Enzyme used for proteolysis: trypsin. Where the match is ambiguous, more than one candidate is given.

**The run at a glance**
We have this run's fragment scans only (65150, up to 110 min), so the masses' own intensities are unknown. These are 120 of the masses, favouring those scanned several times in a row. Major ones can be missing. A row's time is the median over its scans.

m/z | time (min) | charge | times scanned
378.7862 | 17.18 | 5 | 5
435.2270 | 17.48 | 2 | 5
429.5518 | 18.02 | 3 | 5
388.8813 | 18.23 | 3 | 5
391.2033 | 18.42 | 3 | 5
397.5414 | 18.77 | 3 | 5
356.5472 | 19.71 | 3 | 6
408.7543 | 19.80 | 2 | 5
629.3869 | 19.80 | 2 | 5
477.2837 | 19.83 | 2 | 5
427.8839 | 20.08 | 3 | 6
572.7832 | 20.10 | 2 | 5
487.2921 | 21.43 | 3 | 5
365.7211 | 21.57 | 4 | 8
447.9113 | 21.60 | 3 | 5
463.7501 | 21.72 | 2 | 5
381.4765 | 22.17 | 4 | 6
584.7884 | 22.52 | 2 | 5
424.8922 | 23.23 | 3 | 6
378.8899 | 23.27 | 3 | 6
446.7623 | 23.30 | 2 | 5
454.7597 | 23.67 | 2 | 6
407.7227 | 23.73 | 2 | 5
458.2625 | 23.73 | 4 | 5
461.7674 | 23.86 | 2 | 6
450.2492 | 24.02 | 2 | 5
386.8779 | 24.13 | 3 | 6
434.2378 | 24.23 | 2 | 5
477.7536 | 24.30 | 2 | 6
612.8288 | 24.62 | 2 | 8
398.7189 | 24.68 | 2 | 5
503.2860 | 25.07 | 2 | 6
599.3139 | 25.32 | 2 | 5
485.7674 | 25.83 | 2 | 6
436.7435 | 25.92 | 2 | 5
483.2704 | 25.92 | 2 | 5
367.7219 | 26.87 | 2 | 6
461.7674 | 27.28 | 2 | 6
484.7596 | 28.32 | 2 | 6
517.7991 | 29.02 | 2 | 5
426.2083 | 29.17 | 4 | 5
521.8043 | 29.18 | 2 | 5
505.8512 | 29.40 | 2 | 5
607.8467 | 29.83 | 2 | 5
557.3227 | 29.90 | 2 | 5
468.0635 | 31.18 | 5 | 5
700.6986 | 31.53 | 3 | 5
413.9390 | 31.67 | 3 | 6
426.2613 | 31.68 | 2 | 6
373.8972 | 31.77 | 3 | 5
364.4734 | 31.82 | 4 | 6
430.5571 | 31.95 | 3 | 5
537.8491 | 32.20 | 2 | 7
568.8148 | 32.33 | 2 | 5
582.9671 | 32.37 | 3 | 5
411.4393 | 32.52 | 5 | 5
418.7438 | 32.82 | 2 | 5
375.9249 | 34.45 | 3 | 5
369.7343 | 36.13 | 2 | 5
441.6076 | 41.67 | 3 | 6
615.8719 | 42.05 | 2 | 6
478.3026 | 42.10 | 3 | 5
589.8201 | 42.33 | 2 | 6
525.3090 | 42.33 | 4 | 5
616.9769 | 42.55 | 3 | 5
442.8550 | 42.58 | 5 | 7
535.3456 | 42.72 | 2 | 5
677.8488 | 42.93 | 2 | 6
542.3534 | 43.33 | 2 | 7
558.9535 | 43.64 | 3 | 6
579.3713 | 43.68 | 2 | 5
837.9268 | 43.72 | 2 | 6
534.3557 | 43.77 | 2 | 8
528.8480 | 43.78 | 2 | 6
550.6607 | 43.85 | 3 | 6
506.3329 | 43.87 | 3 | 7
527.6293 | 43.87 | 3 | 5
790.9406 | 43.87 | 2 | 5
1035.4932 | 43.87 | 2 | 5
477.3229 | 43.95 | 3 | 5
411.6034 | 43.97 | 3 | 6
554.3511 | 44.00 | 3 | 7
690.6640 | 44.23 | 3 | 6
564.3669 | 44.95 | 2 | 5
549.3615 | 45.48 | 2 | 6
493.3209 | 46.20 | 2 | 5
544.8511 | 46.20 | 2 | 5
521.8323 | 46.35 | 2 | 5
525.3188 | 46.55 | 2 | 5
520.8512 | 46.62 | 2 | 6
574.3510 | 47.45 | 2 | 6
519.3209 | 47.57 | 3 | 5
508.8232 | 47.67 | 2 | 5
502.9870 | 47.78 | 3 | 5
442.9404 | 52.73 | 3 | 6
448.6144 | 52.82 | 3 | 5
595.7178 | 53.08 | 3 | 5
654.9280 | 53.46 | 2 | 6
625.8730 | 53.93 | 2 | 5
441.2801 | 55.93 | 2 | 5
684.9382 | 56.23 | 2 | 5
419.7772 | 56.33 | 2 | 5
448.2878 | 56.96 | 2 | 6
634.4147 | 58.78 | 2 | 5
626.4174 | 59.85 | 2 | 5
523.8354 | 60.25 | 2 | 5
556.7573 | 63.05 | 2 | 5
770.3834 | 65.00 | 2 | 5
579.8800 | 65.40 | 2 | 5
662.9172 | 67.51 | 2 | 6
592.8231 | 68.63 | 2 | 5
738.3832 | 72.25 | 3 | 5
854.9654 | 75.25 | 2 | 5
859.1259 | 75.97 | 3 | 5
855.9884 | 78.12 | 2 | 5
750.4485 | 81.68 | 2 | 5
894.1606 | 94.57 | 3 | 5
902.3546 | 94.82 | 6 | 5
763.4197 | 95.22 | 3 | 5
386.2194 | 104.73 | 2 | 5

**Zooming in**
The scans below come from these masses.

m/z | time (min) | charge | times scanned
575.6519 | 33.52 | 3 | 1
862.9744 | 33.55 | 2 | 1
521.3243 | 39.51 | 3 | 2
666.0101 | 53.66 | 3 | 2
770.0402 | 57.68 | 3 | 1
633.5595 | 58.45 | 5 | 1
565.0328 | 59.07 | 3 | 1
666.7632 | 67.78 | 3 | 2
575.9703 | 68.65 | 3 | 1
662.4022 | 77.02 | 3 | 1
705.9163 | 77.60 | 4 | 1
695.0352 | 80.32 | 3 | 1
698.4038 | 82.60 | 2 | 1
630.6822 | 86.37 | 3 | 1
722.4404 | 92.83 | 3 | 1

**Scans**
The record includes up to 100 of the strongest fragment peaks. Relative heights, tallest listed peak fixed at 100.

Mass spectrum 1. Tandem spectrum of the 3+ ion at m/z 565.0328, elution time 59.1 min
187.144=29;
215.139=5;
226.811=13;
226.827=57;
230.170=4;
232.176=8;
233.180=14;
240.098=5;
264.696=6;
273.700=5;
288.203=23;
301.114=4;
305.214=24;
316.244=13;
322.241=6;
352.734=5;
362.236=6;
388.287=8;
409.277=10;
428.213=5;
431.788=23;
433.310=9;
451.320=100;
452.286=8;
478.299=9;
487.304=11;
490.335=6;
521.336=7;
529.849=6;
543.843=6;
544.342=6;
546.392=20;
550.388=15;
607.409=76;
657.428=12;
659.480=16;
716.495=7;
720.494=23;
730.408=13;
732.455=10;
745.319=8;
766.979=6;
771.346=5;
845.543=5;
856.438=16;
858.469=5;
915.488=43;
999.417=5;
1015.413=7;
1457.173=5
Annotation: 264.696 [b2-H2O++], 273.700 [b2++], 305.214 [cleaved tag], 428.213 [internal IGEQ], 433.310 [y1-H2O], 451.320 [y1], 478.299 [b6-H2O++], 487.304 [b6++], 543.843 [b7++], 544.342 [b7++ iso1], 546.392 [b2], 550.388 [y2], 607.409 [y3], 659.480 [b3], 716.495 [b4], 720.494 [y4], 845.543 [b5]
What it could be: {"K(tmtpro)IIGEQLGVK(tmtpro)": "fairly high", "(tmtpro)-KIIGEQLGVK(tmtpro)": "very low"}
Positional isomers that this scan does not fully resolve.

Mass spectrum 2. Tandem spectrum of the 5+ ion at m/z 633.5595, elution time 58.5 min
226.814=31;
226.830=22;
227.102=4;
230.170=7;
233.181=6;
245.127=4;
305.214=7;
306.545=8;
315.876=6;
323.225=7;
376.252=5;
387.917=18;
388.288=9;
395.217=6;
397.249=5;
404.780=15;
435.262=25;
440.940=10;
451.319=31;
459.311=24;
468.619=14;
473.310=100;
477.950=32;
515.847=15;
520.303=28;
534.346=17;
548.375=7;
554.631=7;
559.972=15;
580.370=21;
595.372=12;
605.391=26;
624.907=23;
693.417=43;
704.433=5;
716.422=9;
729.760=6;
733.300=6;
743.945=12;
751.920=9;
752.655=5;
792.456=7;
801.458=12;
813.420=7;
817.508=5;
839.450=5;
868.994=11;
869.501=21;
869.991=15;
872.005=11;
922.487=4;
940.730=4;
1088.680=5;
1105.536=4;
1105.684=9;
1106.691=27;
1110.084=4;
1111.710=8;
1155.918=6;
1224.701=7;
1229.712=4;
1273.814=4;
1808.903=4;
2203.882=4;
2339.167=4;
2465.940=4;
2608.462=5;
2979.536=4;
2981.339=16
Annotation: 227.102 [internal PE], 245.127 [internal PF], 305.214 [cleaved tag], 315.876 [b3+++], 397.249 [b5+++], 404.780 [b2++], 435.262 [b6+++], 451.319 [y1], 473.310 [b3++], 477.950 [b7+++], 515.847 [y3++], 559.972 [b9+++], 580.370 [y4++], 595.372 [b5++], 693.417 [y6++], 716.422 [b7++], 733.300 [internal PFNQMD], 743.945 [y7++], 792.456 [y8-H2O++], 801.458 [y8++], 839.450 [b9++], 922.487 [y10-NH3++], 1110.084 [y13++]
What it could be: {"(tmtpro)-K(tmtpro)AHPFNQMDTPEEFK(tmtpro)K(tmtpro)": "high"}

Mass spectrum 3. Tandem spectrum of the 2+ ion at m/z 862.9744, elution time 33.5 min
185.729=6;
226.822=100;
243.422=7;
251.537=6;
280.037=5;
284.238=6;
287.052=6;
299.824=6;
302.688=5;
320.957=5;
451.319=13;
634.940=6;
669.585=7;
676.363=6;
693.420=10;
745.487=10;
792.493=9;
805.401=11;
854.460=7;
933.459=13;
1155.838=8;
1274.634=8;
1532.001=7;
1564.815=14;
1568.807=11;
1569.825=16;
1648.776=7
Annotation: 451.319 [y1], 676.363 [b3], 693.420 [y3], 792.493 [y4], 805.401 [b4], 854.460 [p-NH3++], 933.459 [b5], 1274.634 [b8]
What it could be: {"(tmtpro)-EQNEQVNQK(tmtpro)": "high"}

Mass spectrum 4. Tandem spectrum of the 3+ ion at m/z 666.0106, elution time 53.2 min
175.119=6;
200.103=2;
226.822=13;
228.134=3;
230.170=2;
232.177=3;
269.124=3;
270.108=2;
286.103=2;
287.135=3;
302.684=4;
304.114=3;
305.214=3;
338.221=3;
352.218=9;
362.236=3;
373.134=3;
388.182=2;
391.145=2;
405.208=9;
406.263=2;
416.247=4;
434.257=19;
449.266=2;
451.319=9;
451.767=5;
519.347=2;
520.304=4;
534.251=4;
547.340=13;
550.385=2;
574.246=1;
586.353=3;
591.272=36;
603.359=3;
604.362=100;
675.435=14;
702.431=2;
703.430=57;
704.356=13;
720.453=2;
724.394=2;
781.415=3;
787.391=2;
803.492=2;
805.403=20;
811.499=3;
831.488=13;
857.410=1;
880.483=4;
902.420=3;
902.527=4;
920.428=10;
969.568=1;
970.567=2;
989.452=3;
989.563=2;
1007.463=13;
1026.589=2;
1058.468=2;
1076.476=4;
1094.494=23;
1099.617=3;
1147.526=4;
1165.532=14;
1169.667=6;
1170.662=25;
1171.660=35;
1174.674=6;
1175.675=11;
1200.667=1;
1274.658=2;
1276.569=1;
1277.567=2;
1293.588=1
Annotation: 175.119 [y1], 200.103 [internal QA], 228.134 [internal VQ], 286.103 [internal SDT-H2O], 287.135 [y2-NH3], 304.114 [internal SDT], 305.214 [cleaved tag], 388.182 [y3-NH3], 391.145 [internal SSDT], 405.208 [y3], 406.263 [a1], 434.257 [b1], 519.347 [a2], 534.251 [y4], 547.340 [b2], 574.246 [y5-NH3], 586.353 [b3-H2O], 591.272 [y5], 604.362 [b3], 675.435 [a4], 703.430 [b4], 704.356 [y6], 787.391 [y7-H2O], 803.492 [a5], 805.403 [y7], 831.488 [b5], 902.420 [y8-H2O], 902.527 [b6], 920.428 [y8], 989.452 [y9-H2O], 989.563 [b7], 1007.463 [y9], 1076.476 [y10-H2O], 1094.494 [y10], 1147.526 [y11-H2O], 1165.532 [y11], 1274.658 [b10-H2O], 1276.569 [y12-NH3], 1277.567 [y12-NH3 iso1], 1293.588 [y12]
What it could be: {"(tmtpro)-ELGVQASSDTIGETER": "high"}
Probably co-isolated: (tmtpro)-GSAFGGVK(tmtpro) [z=2] - 449.266 [b2], 451.319 [y1], 520.304 [b3], 550.385 [y2], 724.394 [b5], 781.415 [b6], 811.499 [y5], 880.483 [b7], 969.568 [y7]

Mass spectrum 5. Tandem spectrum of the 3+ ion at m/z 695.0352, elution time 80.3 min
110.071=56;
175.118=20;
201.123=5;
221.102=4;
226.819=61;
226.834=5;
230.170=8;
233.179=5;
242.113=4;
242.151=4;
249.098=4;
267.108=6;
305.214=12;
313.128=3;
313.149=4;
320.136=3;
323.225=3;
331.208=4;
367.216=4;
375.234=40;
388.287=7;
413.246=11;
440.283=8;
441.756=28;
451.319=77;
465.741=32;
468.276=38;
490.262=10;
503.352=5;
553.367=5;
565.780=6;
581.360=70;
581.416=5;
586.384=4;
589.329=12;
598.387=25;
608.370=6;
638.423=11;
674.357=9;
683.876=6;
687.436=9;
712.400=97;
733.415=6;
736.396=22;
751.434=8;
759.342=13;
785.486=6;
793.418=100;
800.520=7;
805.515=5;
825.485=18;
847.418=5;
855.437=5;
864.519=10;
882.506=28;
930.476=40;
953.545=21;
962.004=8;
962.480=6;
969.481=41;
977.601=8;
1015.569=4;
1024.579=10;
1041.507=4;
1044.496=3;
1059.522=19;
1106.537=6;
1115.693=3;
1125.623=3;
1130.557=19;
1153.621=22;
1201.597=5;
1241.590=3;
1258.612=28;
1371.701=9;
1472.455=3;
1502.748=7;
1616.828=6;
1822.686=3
Annotation: 110.071 [Imm-H], 175.118 [y1], 201.123 [internal TV], 242.151 [internal IGA], 249.098 [internal EH-H2O], 267.108 [internal EH], 305.214 [cleaved tag], 375.234 [y3], 440.283 [a1], 465.741 [y8++], 468.276 [b1], 490.262 [y4], 553.367 [a2], 565.780 [y10++], 581.360 [b2], 589.329 [y5], 674.357 [b10++], 712.400 [b3], 736.396 [y6], 793.418 [y7], 825.485 [b4], 882.506 [b5], 930.476 [y8], 953.545 [b6], 1024.579 [b7], 1041.507 [y9-H2O], 1059.522 [y9], 1125.623 [a8], 1130.557 [y10], 1153.621 [b8], 1201.597 [y11], 1241.590 [y12-NH3], 1258.612 [y12], 1371.701 [y13], 1502.748 [y14]
What it could be: {"(tmtpro)-YLMIGAAEHGFVDTVR": "high"}

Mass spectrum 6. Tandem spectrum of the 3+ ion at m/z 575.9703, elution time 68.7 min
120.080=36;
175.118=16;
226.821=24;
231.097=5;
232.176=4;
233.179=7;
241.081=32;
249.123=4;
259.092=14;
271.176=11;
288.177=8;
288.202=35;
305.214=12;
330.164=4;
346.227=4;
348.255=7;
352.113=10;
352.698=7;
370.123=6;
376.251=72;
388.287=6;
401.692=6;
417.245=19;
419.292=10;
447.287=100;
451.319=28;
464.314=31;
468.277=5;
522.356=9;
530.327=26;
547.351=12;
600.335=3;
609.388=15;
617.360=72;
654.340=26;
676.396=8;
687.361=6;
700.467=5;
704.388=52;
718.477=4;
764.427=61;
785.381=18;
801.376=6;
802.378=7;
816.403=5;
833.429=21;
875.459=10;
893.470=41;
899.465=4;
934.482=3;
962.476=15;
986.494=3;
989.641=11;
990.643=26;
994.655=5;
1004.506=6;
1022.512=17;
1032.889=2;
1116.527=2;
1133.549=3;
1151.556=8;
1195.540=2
Annotation: 120.080 [Imm-F], 175.118 [y1], 231.097 [internal EE-CO], 241.081 [internal EE-H2O], 259.092 [internal EE], 271.176 [y2-NH3], 288.202 [y2], 305.214 [cleaved tag], 330.164 [internal SLE], 348.255 [a1], 376.251 [b1], 417.245 [y3], 419.292 [a2], 447.287 [b2], 530.327 [y4], 547.351 [a3], 600.335 [y5-NH3], 617.360 [y5], 676.396 [a4], 687.361 [b4-NH3], 704.388 [b4], 764.427 [y6], 816.403 [b5-NH3], 833.429 [b5], 875.459 [y7-H2O], 893.470 [y7], 934.482 [a6], 962.476 [b6], 1004.506 [y8-H2O], 1022.512 [y8], 1133.549 [y9-H2O], 1151.556 [y9]
What it could be: {"(tmtpro)-AAQEEEFSLELR": "high"}

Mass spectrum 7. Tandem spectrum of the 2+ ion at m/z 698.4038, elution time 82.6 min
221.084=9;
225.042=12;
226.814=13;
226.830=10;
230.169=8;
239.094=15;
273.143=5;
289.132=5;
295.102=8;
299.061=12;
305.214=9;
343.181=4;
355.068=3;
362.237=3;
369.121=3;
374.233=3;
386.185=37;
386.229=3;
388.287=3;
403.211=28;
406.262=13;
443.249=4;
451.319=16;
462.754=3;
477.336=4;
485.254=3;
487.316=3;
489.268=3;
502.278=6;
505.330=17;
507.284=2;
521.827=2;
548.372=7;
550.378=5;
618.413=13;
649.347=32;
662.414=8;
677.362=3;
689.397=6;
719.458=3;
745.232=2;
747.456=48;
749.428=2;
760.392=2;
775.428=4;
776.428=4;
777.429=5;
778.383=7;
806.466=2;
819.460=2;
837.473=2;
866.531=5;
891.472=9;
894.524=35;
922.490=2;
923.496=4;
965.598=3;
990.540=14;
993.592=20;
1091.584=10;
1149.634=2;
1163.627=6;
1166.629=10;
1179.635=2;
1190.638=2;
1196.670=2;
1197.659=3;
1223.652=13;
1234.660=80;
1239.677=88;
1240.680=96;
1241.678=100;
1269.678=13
Annotation: 289.132 [y2-NH3], 305.214 [cleaved tag], 386.185 [y3-NH3], 403.211 [y3], 406.262 [b1], 477.336 [a2], 485.254 [y4-NH3], 487.316 [b2-H2O], 489.268 [internal VLEF], 502.278 [y4], 505.330 [b2], 618.413 [b3], 649.347 [y5], 689.397 [p-H2O++], 719.458 [a4], 747.456 [b4], 778.383 [y6], 866.531 [a5], 891.472 [y7], 894.524 [b5], 965.598 [a6], 990.540 [y8], 993.592 [b6]
What it could be: {"(tmtpro)-TVLEFVPMR": "high"}

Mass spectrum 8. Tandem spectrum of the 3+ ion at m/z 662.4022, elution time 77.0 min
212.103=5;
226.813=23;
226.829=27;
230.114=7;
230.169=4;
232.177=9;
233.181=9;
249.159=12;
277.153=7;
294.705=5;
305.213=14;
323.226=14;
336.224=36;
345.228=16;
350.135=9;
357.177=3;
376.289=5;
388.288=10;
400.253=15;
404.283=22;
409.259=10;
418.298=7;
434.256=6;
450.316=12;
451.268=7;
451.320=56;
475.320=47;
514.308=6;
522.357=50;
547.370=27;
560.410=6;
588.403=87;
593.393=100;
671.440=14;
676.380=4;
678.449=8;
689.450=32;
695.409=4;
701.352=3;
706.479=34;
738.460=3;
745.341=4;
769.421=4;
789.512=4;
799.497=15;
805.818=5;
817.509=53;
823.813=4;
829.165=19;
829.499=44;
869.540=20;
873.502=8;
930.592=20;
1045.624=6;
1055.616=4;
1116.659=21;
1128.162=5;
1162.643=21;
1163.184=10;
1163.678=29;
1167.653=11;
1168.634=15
Annotation: 212.103 [internal TQ-H2O], 230.114 [internal TQ], 249.159 [internal YI-CO], 277.153 [internal YI], 305.213 [cleaved tag], 345.228 [y4-NH3++], 350.135 [internal N(deam)AY], 357.177 [internal QLN(deam)], 376.289 [a1], 404.283 [b1], 451.320 [y1], 475.320 [b2], 522.357 [y2], 560.410 [a3], 588.403 [b3], 593.393 [y3], 671.440 [b4-H2O], 689.450 [b4], 706.479 [y4], 789.512 [a5], 799.497 [b5-H2O], 817.509 [b5], 869.540 [y5], 930.592 [b6], 1045.624 [b7], 1116.659 [b8]
What it could be: {"(tmtpro)-VAITQLN(deam)AYIAAK(tmtpro)": "high"}

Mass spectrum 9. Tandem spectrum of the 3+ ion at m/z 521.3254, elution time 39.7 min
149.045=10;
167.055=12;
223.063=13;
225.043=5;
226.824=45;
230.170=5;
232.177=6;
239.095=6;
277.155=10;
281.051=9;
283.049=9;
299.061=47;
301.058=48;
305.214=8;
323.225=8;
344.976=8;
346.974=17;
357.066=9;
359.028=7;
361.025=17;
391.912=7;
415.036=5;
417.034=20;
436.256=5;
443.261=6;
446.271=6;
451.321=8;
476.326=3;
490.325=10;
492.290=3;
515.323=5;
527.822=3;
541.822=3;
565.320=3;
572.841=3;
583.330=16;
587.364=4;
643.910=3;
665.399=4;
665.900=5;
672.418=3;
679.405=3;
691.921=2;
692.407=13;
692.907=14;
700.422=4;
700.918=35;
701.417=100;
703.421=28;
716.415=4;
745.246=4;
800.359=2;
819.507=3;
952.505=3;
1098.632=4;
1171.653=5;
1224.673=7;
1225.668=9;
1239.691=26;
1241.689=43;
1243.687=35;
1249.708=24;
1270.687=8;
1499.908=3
Annotation: 305.214 [cleaved tag], 446.271 [y4], 490.325 [b3++], 515.323 [p-H2O+++], 565.320 [y5-H2O], 572.841 [y7++], 583.330 [y5], 587.364 [b5++], 643.910 [b6++]
What it could be: {"(tmtpro)-LK(tmtpro)EHGLTR": "fairly high"}

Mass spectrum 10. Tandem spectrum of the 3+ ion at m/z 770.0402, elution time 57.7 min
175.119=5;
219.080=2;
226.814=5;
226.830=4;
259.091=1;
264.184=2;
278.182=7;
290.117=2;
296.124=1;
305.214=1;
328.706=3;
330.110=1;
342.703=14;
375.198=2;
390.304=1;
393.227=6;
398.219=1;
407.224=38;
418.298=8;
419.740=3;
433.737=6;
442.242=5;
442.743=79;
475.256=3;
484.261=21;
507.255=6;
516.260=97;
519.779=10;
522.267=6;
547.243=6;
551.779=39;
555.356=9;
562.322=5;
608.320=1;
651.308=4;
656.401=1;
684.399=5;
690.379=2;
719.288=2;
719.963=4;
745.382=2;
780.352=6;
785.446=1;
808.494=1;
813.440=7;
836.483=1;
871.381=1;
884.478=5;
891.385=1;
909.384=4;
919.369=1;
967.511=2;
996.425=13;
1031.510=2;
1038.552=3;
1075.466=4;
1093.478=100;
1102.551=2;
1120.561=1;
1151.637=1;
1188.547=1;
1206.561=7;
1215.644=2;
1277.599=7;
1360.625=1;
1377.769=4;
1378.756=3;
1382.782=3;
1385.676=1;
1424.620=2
Annotation: 175.119 [y1], 219.080 [internal AM(ox)], 259.091 [internal EE], 278.182 [b2++], 290.117 [internal AM(ox)A], 305.214 [cleaved tag], 342.703 [b3++], 375.198 [y3], 390.304 [a1], 398.219 [b4-H2O++], 407.224 [b4++], 418.298 [b1], 433.737 [b5-H2O++], 442.743 [b5++], 507.255 [b6-H2O++], 516.260 [b6++], 522.267 [y4], 547.243 [y9++], 551.779 [b7++], 555.356 [b2], 608.320 [b8++], 651.308 [y5], 656.401 [a3], 684.399 [b3], 719.288 [internal PSEEEF], 780.352 [y6], 785.446 [a4], 813.440 [b4], 884.478 [b5], 891.385 [y7-H2O], 967.511 [b6-CH4SO], 996.425 [y8], 1031.510 [b6], 1038.552 [b7-CH4SO], 1075.466 [y9-H2O], 1093.478 [y9], 1102.551 [b7], 1151.637 [b8-CH4SO], 1188.547 [y10-H2O], 1206.561 [y10], 1215.644 [b8], 1277.599 [y11]
What it could be: {"(tmtpro)-LHEEAM(ox)ALPSEEEFAER": "high"}

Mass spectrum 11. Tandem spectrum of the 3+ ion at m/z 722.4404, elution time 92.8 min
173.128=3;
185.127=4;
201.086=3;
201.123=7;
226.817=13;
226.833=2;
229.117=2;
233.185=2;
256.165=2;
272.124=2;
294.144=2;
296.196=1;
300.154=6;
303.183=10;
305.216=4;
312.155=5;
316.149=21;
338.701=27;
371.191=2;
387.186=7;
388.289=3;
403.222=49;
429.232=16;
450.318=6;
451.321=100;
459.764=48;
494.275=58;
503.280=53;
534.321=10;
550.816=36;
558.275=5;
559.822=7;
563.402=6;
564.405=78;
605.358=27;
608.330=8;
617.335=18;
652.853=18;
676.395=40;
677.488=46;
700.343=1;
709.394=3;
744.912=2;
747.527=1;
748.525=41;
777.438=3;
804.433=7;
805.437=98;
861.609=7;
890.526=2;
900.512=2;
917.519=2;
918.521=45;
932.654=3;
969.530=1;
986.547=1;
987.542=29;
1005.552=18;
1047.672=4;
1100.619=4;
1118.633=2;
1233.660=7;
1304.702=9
Annotation: 173.128 [internal LS-CO], 185.127 [internal AL], 201.086 [internal AE], 201.123 [internal LS], 229.117 [internal LD], 256.165 [internal ALA], 272.124 [internal AAE], 300.154 [internal LDA], 305.216 [cleaved tag], 316.149 [internal SLD], 371.191 [internal DALA], 387.186 [internal SLDA], 429.232 [internal LSLD], 451.321 [y1], 534.321 [b2], 564.405 [y2], 605.358 [b3], 676.395 [b4], 677.488 [y3], 748.525 [y4], 777.438 [a5], 805.437 [b5], 861.609 [y5], 890.526 [a6], 900.512 [b6-H2O], 918.521 [b6], 932.654 [y6], 987.542 [b7-H2O], 1005.552 [b7], 1047.672 [y7], 1100.619 [b8-H2O], 1118.633 [b8], 1233.660 [b9], 1304.702 [b10]
What it could be: {"(tmtpro)-TQAAELSLDALALLK(tmtpro)": "high"}

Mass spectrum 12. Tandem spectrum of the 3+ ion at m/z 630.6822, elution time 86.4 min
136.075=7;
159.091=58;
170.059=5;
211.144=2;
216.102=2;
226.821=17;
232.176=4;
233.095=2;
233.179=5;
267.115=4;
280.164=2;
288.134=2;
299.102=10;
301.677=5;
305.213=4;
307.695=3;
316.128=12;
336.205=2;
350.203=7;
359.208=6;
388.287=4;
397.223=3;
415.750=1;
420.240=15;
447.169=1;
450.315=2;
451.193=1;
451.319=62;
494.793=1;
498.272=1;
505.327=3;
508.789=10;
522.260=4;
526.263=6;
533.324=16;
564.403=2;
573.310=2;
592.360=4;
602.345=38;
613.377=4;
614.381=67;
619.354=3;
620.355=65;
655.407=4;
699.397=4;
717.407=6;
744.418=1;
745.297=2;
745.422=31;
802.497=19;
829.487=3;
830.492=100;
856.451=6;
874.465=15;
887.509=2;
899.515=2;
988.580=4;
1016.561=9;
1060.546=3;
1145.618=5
Annotation: 136.075 [Imm-Y], 159.091 [Imm-W], 211.144 [internal PL], 288.134 [internal WE-CO], 305.213 [cleaved tag], 307.695 [y2++], 316.128 [internal WE], 397.223 [internal PLW], 420.240 [b1], 447.169 [internal WEM], 451.319 [y1], 505.327 [a2], 522.260 [y5-NH3++], 526.263 [internal PLWE], 533.324 [b2], 592.360 [a3], 602.345 [b3-H2O], 614.381 [y2], 620.355 [b3], 699.397 [b4-H2O], 717.407 [b4], 745.422 [y3], 802.497 [a5], 830.492 [b5], 856.451 [y4-H2O], 874.465 [y4], 988.580 [a6], 1016.561 [b6], 1060.546 [y5], 1145.618 [b7]
What it could be: {"(tmtpro)-DLSPLWEMYK(tmtpro)": "high"}

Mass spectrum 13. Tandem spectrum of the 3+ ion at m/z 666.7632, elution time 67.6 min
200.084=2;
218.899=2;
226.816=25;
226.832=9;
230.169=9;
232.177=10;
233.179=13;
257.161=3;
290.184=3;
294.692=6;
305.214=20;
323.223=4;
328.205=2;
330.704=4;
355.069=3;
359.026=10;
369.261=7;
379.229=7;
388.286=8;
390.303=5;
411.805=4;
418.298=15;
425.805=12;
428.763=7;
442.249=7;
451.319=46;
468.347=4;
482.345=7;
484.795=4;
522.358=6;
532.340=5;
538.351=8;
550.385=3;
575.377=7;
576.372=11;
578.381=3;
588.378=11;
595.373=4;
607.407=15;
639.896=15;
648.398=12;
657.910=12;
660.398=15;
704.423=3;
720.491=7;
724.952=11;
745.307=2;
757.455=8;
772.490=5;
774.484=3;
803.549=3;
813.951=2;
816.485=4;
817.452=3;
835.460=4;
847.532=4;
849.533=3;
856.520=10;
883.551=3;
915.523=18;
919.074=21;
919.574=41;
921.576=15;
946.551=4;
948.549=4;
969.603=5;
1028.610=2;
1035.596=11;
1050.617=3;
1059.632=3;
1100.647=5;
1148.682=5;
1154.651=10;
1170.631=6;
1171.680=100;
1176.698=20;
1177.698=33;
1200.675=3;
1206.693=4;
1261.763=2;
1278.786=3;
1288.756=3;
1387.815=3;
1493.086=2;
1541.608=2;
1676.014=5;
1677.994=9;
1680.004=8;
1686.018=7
Compared with scan 1, this peptide measures about 305.19 Da heavier. Recurring here: that scan's y1, y2, y3 and y4. Moved by the same mass, divided by the ion's charge: that scan's b6++ to 639.896.
Annotation: 305.214 [cleaved tag], 369.261 [b1++], 425.805 [b2++], 451.319 [y1], 482.345 [b3++], 550.385 [y2], 575.377 [b5++], 607.407 [y3], 639.896 [b6++], 720.491 [y4], 724.952 [b8++], 774.484 [b9++], 849.533 [y5], 1035.596 [y7], 1148.682 [y8], 1261.763 [y9], 1278.786 [b6]
What it could be: {"(tmtpro)-K(tmtpro)IIGEQ(deam)LGVK(tmtpro)": "high"}

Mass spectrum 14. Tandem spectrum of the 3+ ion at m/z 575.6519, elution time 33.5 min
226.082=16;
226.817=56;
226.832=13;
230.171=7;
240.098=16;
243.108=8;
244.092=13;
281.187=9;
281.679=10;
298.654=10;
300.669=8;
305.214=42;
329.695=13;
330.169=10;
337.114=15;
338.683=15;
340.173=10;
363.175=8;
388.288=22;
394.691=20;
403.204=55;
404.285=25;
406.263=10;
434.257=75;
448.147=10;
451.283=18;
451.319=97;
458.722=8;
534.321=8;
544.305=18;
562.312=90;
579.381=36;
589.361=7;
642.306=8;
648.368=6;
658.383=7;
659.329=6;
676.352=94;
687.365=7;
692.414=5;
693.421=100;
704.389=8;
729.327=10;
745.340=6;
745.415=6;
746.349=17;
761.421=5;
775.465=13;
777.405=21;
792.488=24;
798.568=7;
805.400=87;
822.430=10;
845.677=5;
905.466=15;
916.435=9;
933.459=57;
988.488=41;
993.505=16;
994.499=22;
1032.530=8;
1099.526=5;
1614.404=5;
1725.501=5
Same neutral mass as scan 3, at another charge and at about the same time. Recurring here: scan 3's b3, b4, b5, y1, y3 and y4.
Annotation: 226.082 [internal NE-H2O], 243.108 [internal QN], 244.092 [internal NE], 281.679 [y2-NH3++], 305.214 [cleaved tag], 406.263 [a1], 434.257 [b1], 451.319 [y1], 534.321 [a2], 544.305 [b2-H2O], 562.312 [b2], 579.381 [y2], 648.368 [a3], 659.329 [b3-NH3], 676.352 [b3], 693.421 [y3], 775.465 [y4-NH3], 777.405 [a4], 792.488 [y4], 805.400 [b4], 905.466 [a5], 916.435 [b5-NH3], 933.459 [b5], 1032.530 [b6]
What it could be: {"(tmtpro)-EQNEQVNQK(tmtpro)": "high"}

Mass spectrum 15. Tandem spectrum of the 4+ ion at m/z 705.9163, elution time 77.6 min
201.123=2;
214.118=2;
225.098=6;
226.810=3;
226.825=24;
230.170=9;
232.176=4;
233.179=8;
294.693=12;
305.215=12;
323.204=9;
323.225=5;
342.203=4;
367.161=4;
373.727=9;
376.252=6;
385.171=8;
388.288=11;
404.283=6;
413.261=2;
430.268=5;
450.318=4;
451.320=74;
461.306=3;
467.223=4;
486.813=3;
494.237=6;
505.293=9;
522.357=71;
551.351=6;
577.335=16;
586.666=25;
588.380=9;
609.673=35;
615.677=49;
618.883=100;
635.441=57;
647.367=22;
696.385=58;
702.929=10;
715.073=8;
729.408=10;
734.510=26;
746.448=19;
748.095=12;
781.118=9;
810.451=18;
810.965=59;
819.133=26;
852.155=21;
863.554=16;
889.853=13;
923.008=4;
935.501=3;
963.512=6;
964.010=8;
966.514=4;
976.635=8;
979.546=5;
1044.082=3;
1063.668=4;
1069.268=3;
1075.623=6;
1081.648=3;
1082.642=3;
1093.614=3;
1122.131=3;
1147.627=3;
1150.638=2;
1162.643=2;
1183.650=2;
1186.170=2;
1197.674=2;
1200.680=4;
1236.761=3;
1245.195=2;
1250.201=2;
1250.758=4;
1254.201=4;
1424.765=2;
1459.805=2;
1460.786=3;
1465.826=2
Annotation: 201.123 [internal SL], 225.098 [internal HS], 305.215 [cleaved tag], 342.203 [internal LEV], 376.252 [b1], 385.171 [internal PATD], 451.320 [y1], 467.223 [internal HSLE], 505.293 [b2], 522.357 [y2], 586.666 [b10+++], 615.677 [b11+++], 618.883 [b5++], 635.441 [y3], 696.385 [b13+++], 702.929 [b7++], 729.408 [b14+++], 734.510 [y4], 810.965 [b9++], 863.554 [y5], 923.008 [b11++], 976.635 [y6], 979.546 [b12++], 1044.082 [b13++], 1063.668 [y7], 1093.614 [b14++], 1236.761 [b5]
What it could be: {"(tmtpro)-AEWLK(tmtpro)PATDHSLEVLAK(tmtpro)": "high"}

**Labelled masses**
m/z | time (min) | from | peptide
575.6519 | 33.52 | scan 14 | (tmtpro)-EQNEQVNQK(tmtpro)
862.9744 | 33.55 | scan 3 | (tmtpro)-EQNEQVNQK(tmtpro)
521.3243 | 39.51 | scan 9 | (tmtpro)-LK(tmtpro)EHGLTR
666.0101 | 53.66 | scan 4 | (tmtpro)-ELGVQASSDTIGETER
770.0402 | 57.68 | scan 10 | (tmtpro)-LHEEAM(ox)ALPSEEEFAER
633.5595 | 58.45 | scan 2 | (tmtpro)-K(tmtpro)AHPFNQMDTPEEFK(tmtpro)K(tmtpro)
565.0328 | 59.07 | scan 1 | K(tmtpro)IIGEQLGVK(tmtpro) (site uncertain)
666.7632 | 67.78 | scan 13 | (tmtpro)-K(tmtpro)IIGEQ(deam)LGVK(tmtpro)
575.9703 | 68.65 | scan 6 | (tmtpro)-AAQEEEFSLELR
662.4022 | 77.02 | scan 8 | (tmtpro)-VAITQLN(deam)AYIAAK(tmtpro)
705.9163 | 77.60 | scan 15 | (tmtpro)-AEWLK(tmtpro)PATDHSLEVLAK(tmtpro)
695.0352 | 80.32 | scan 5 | (tmtpro)-YLMIGAAEHGFVDTVR
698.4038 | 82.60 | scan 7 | (tmtpro)-TVLEFVPMR
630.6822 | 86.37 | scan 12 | (tmtpro)-DLSPLWEMYK(tmtpro)
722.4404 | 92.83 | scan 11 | (tmtpro)-TQAAELSLDALALLK(tmtpro)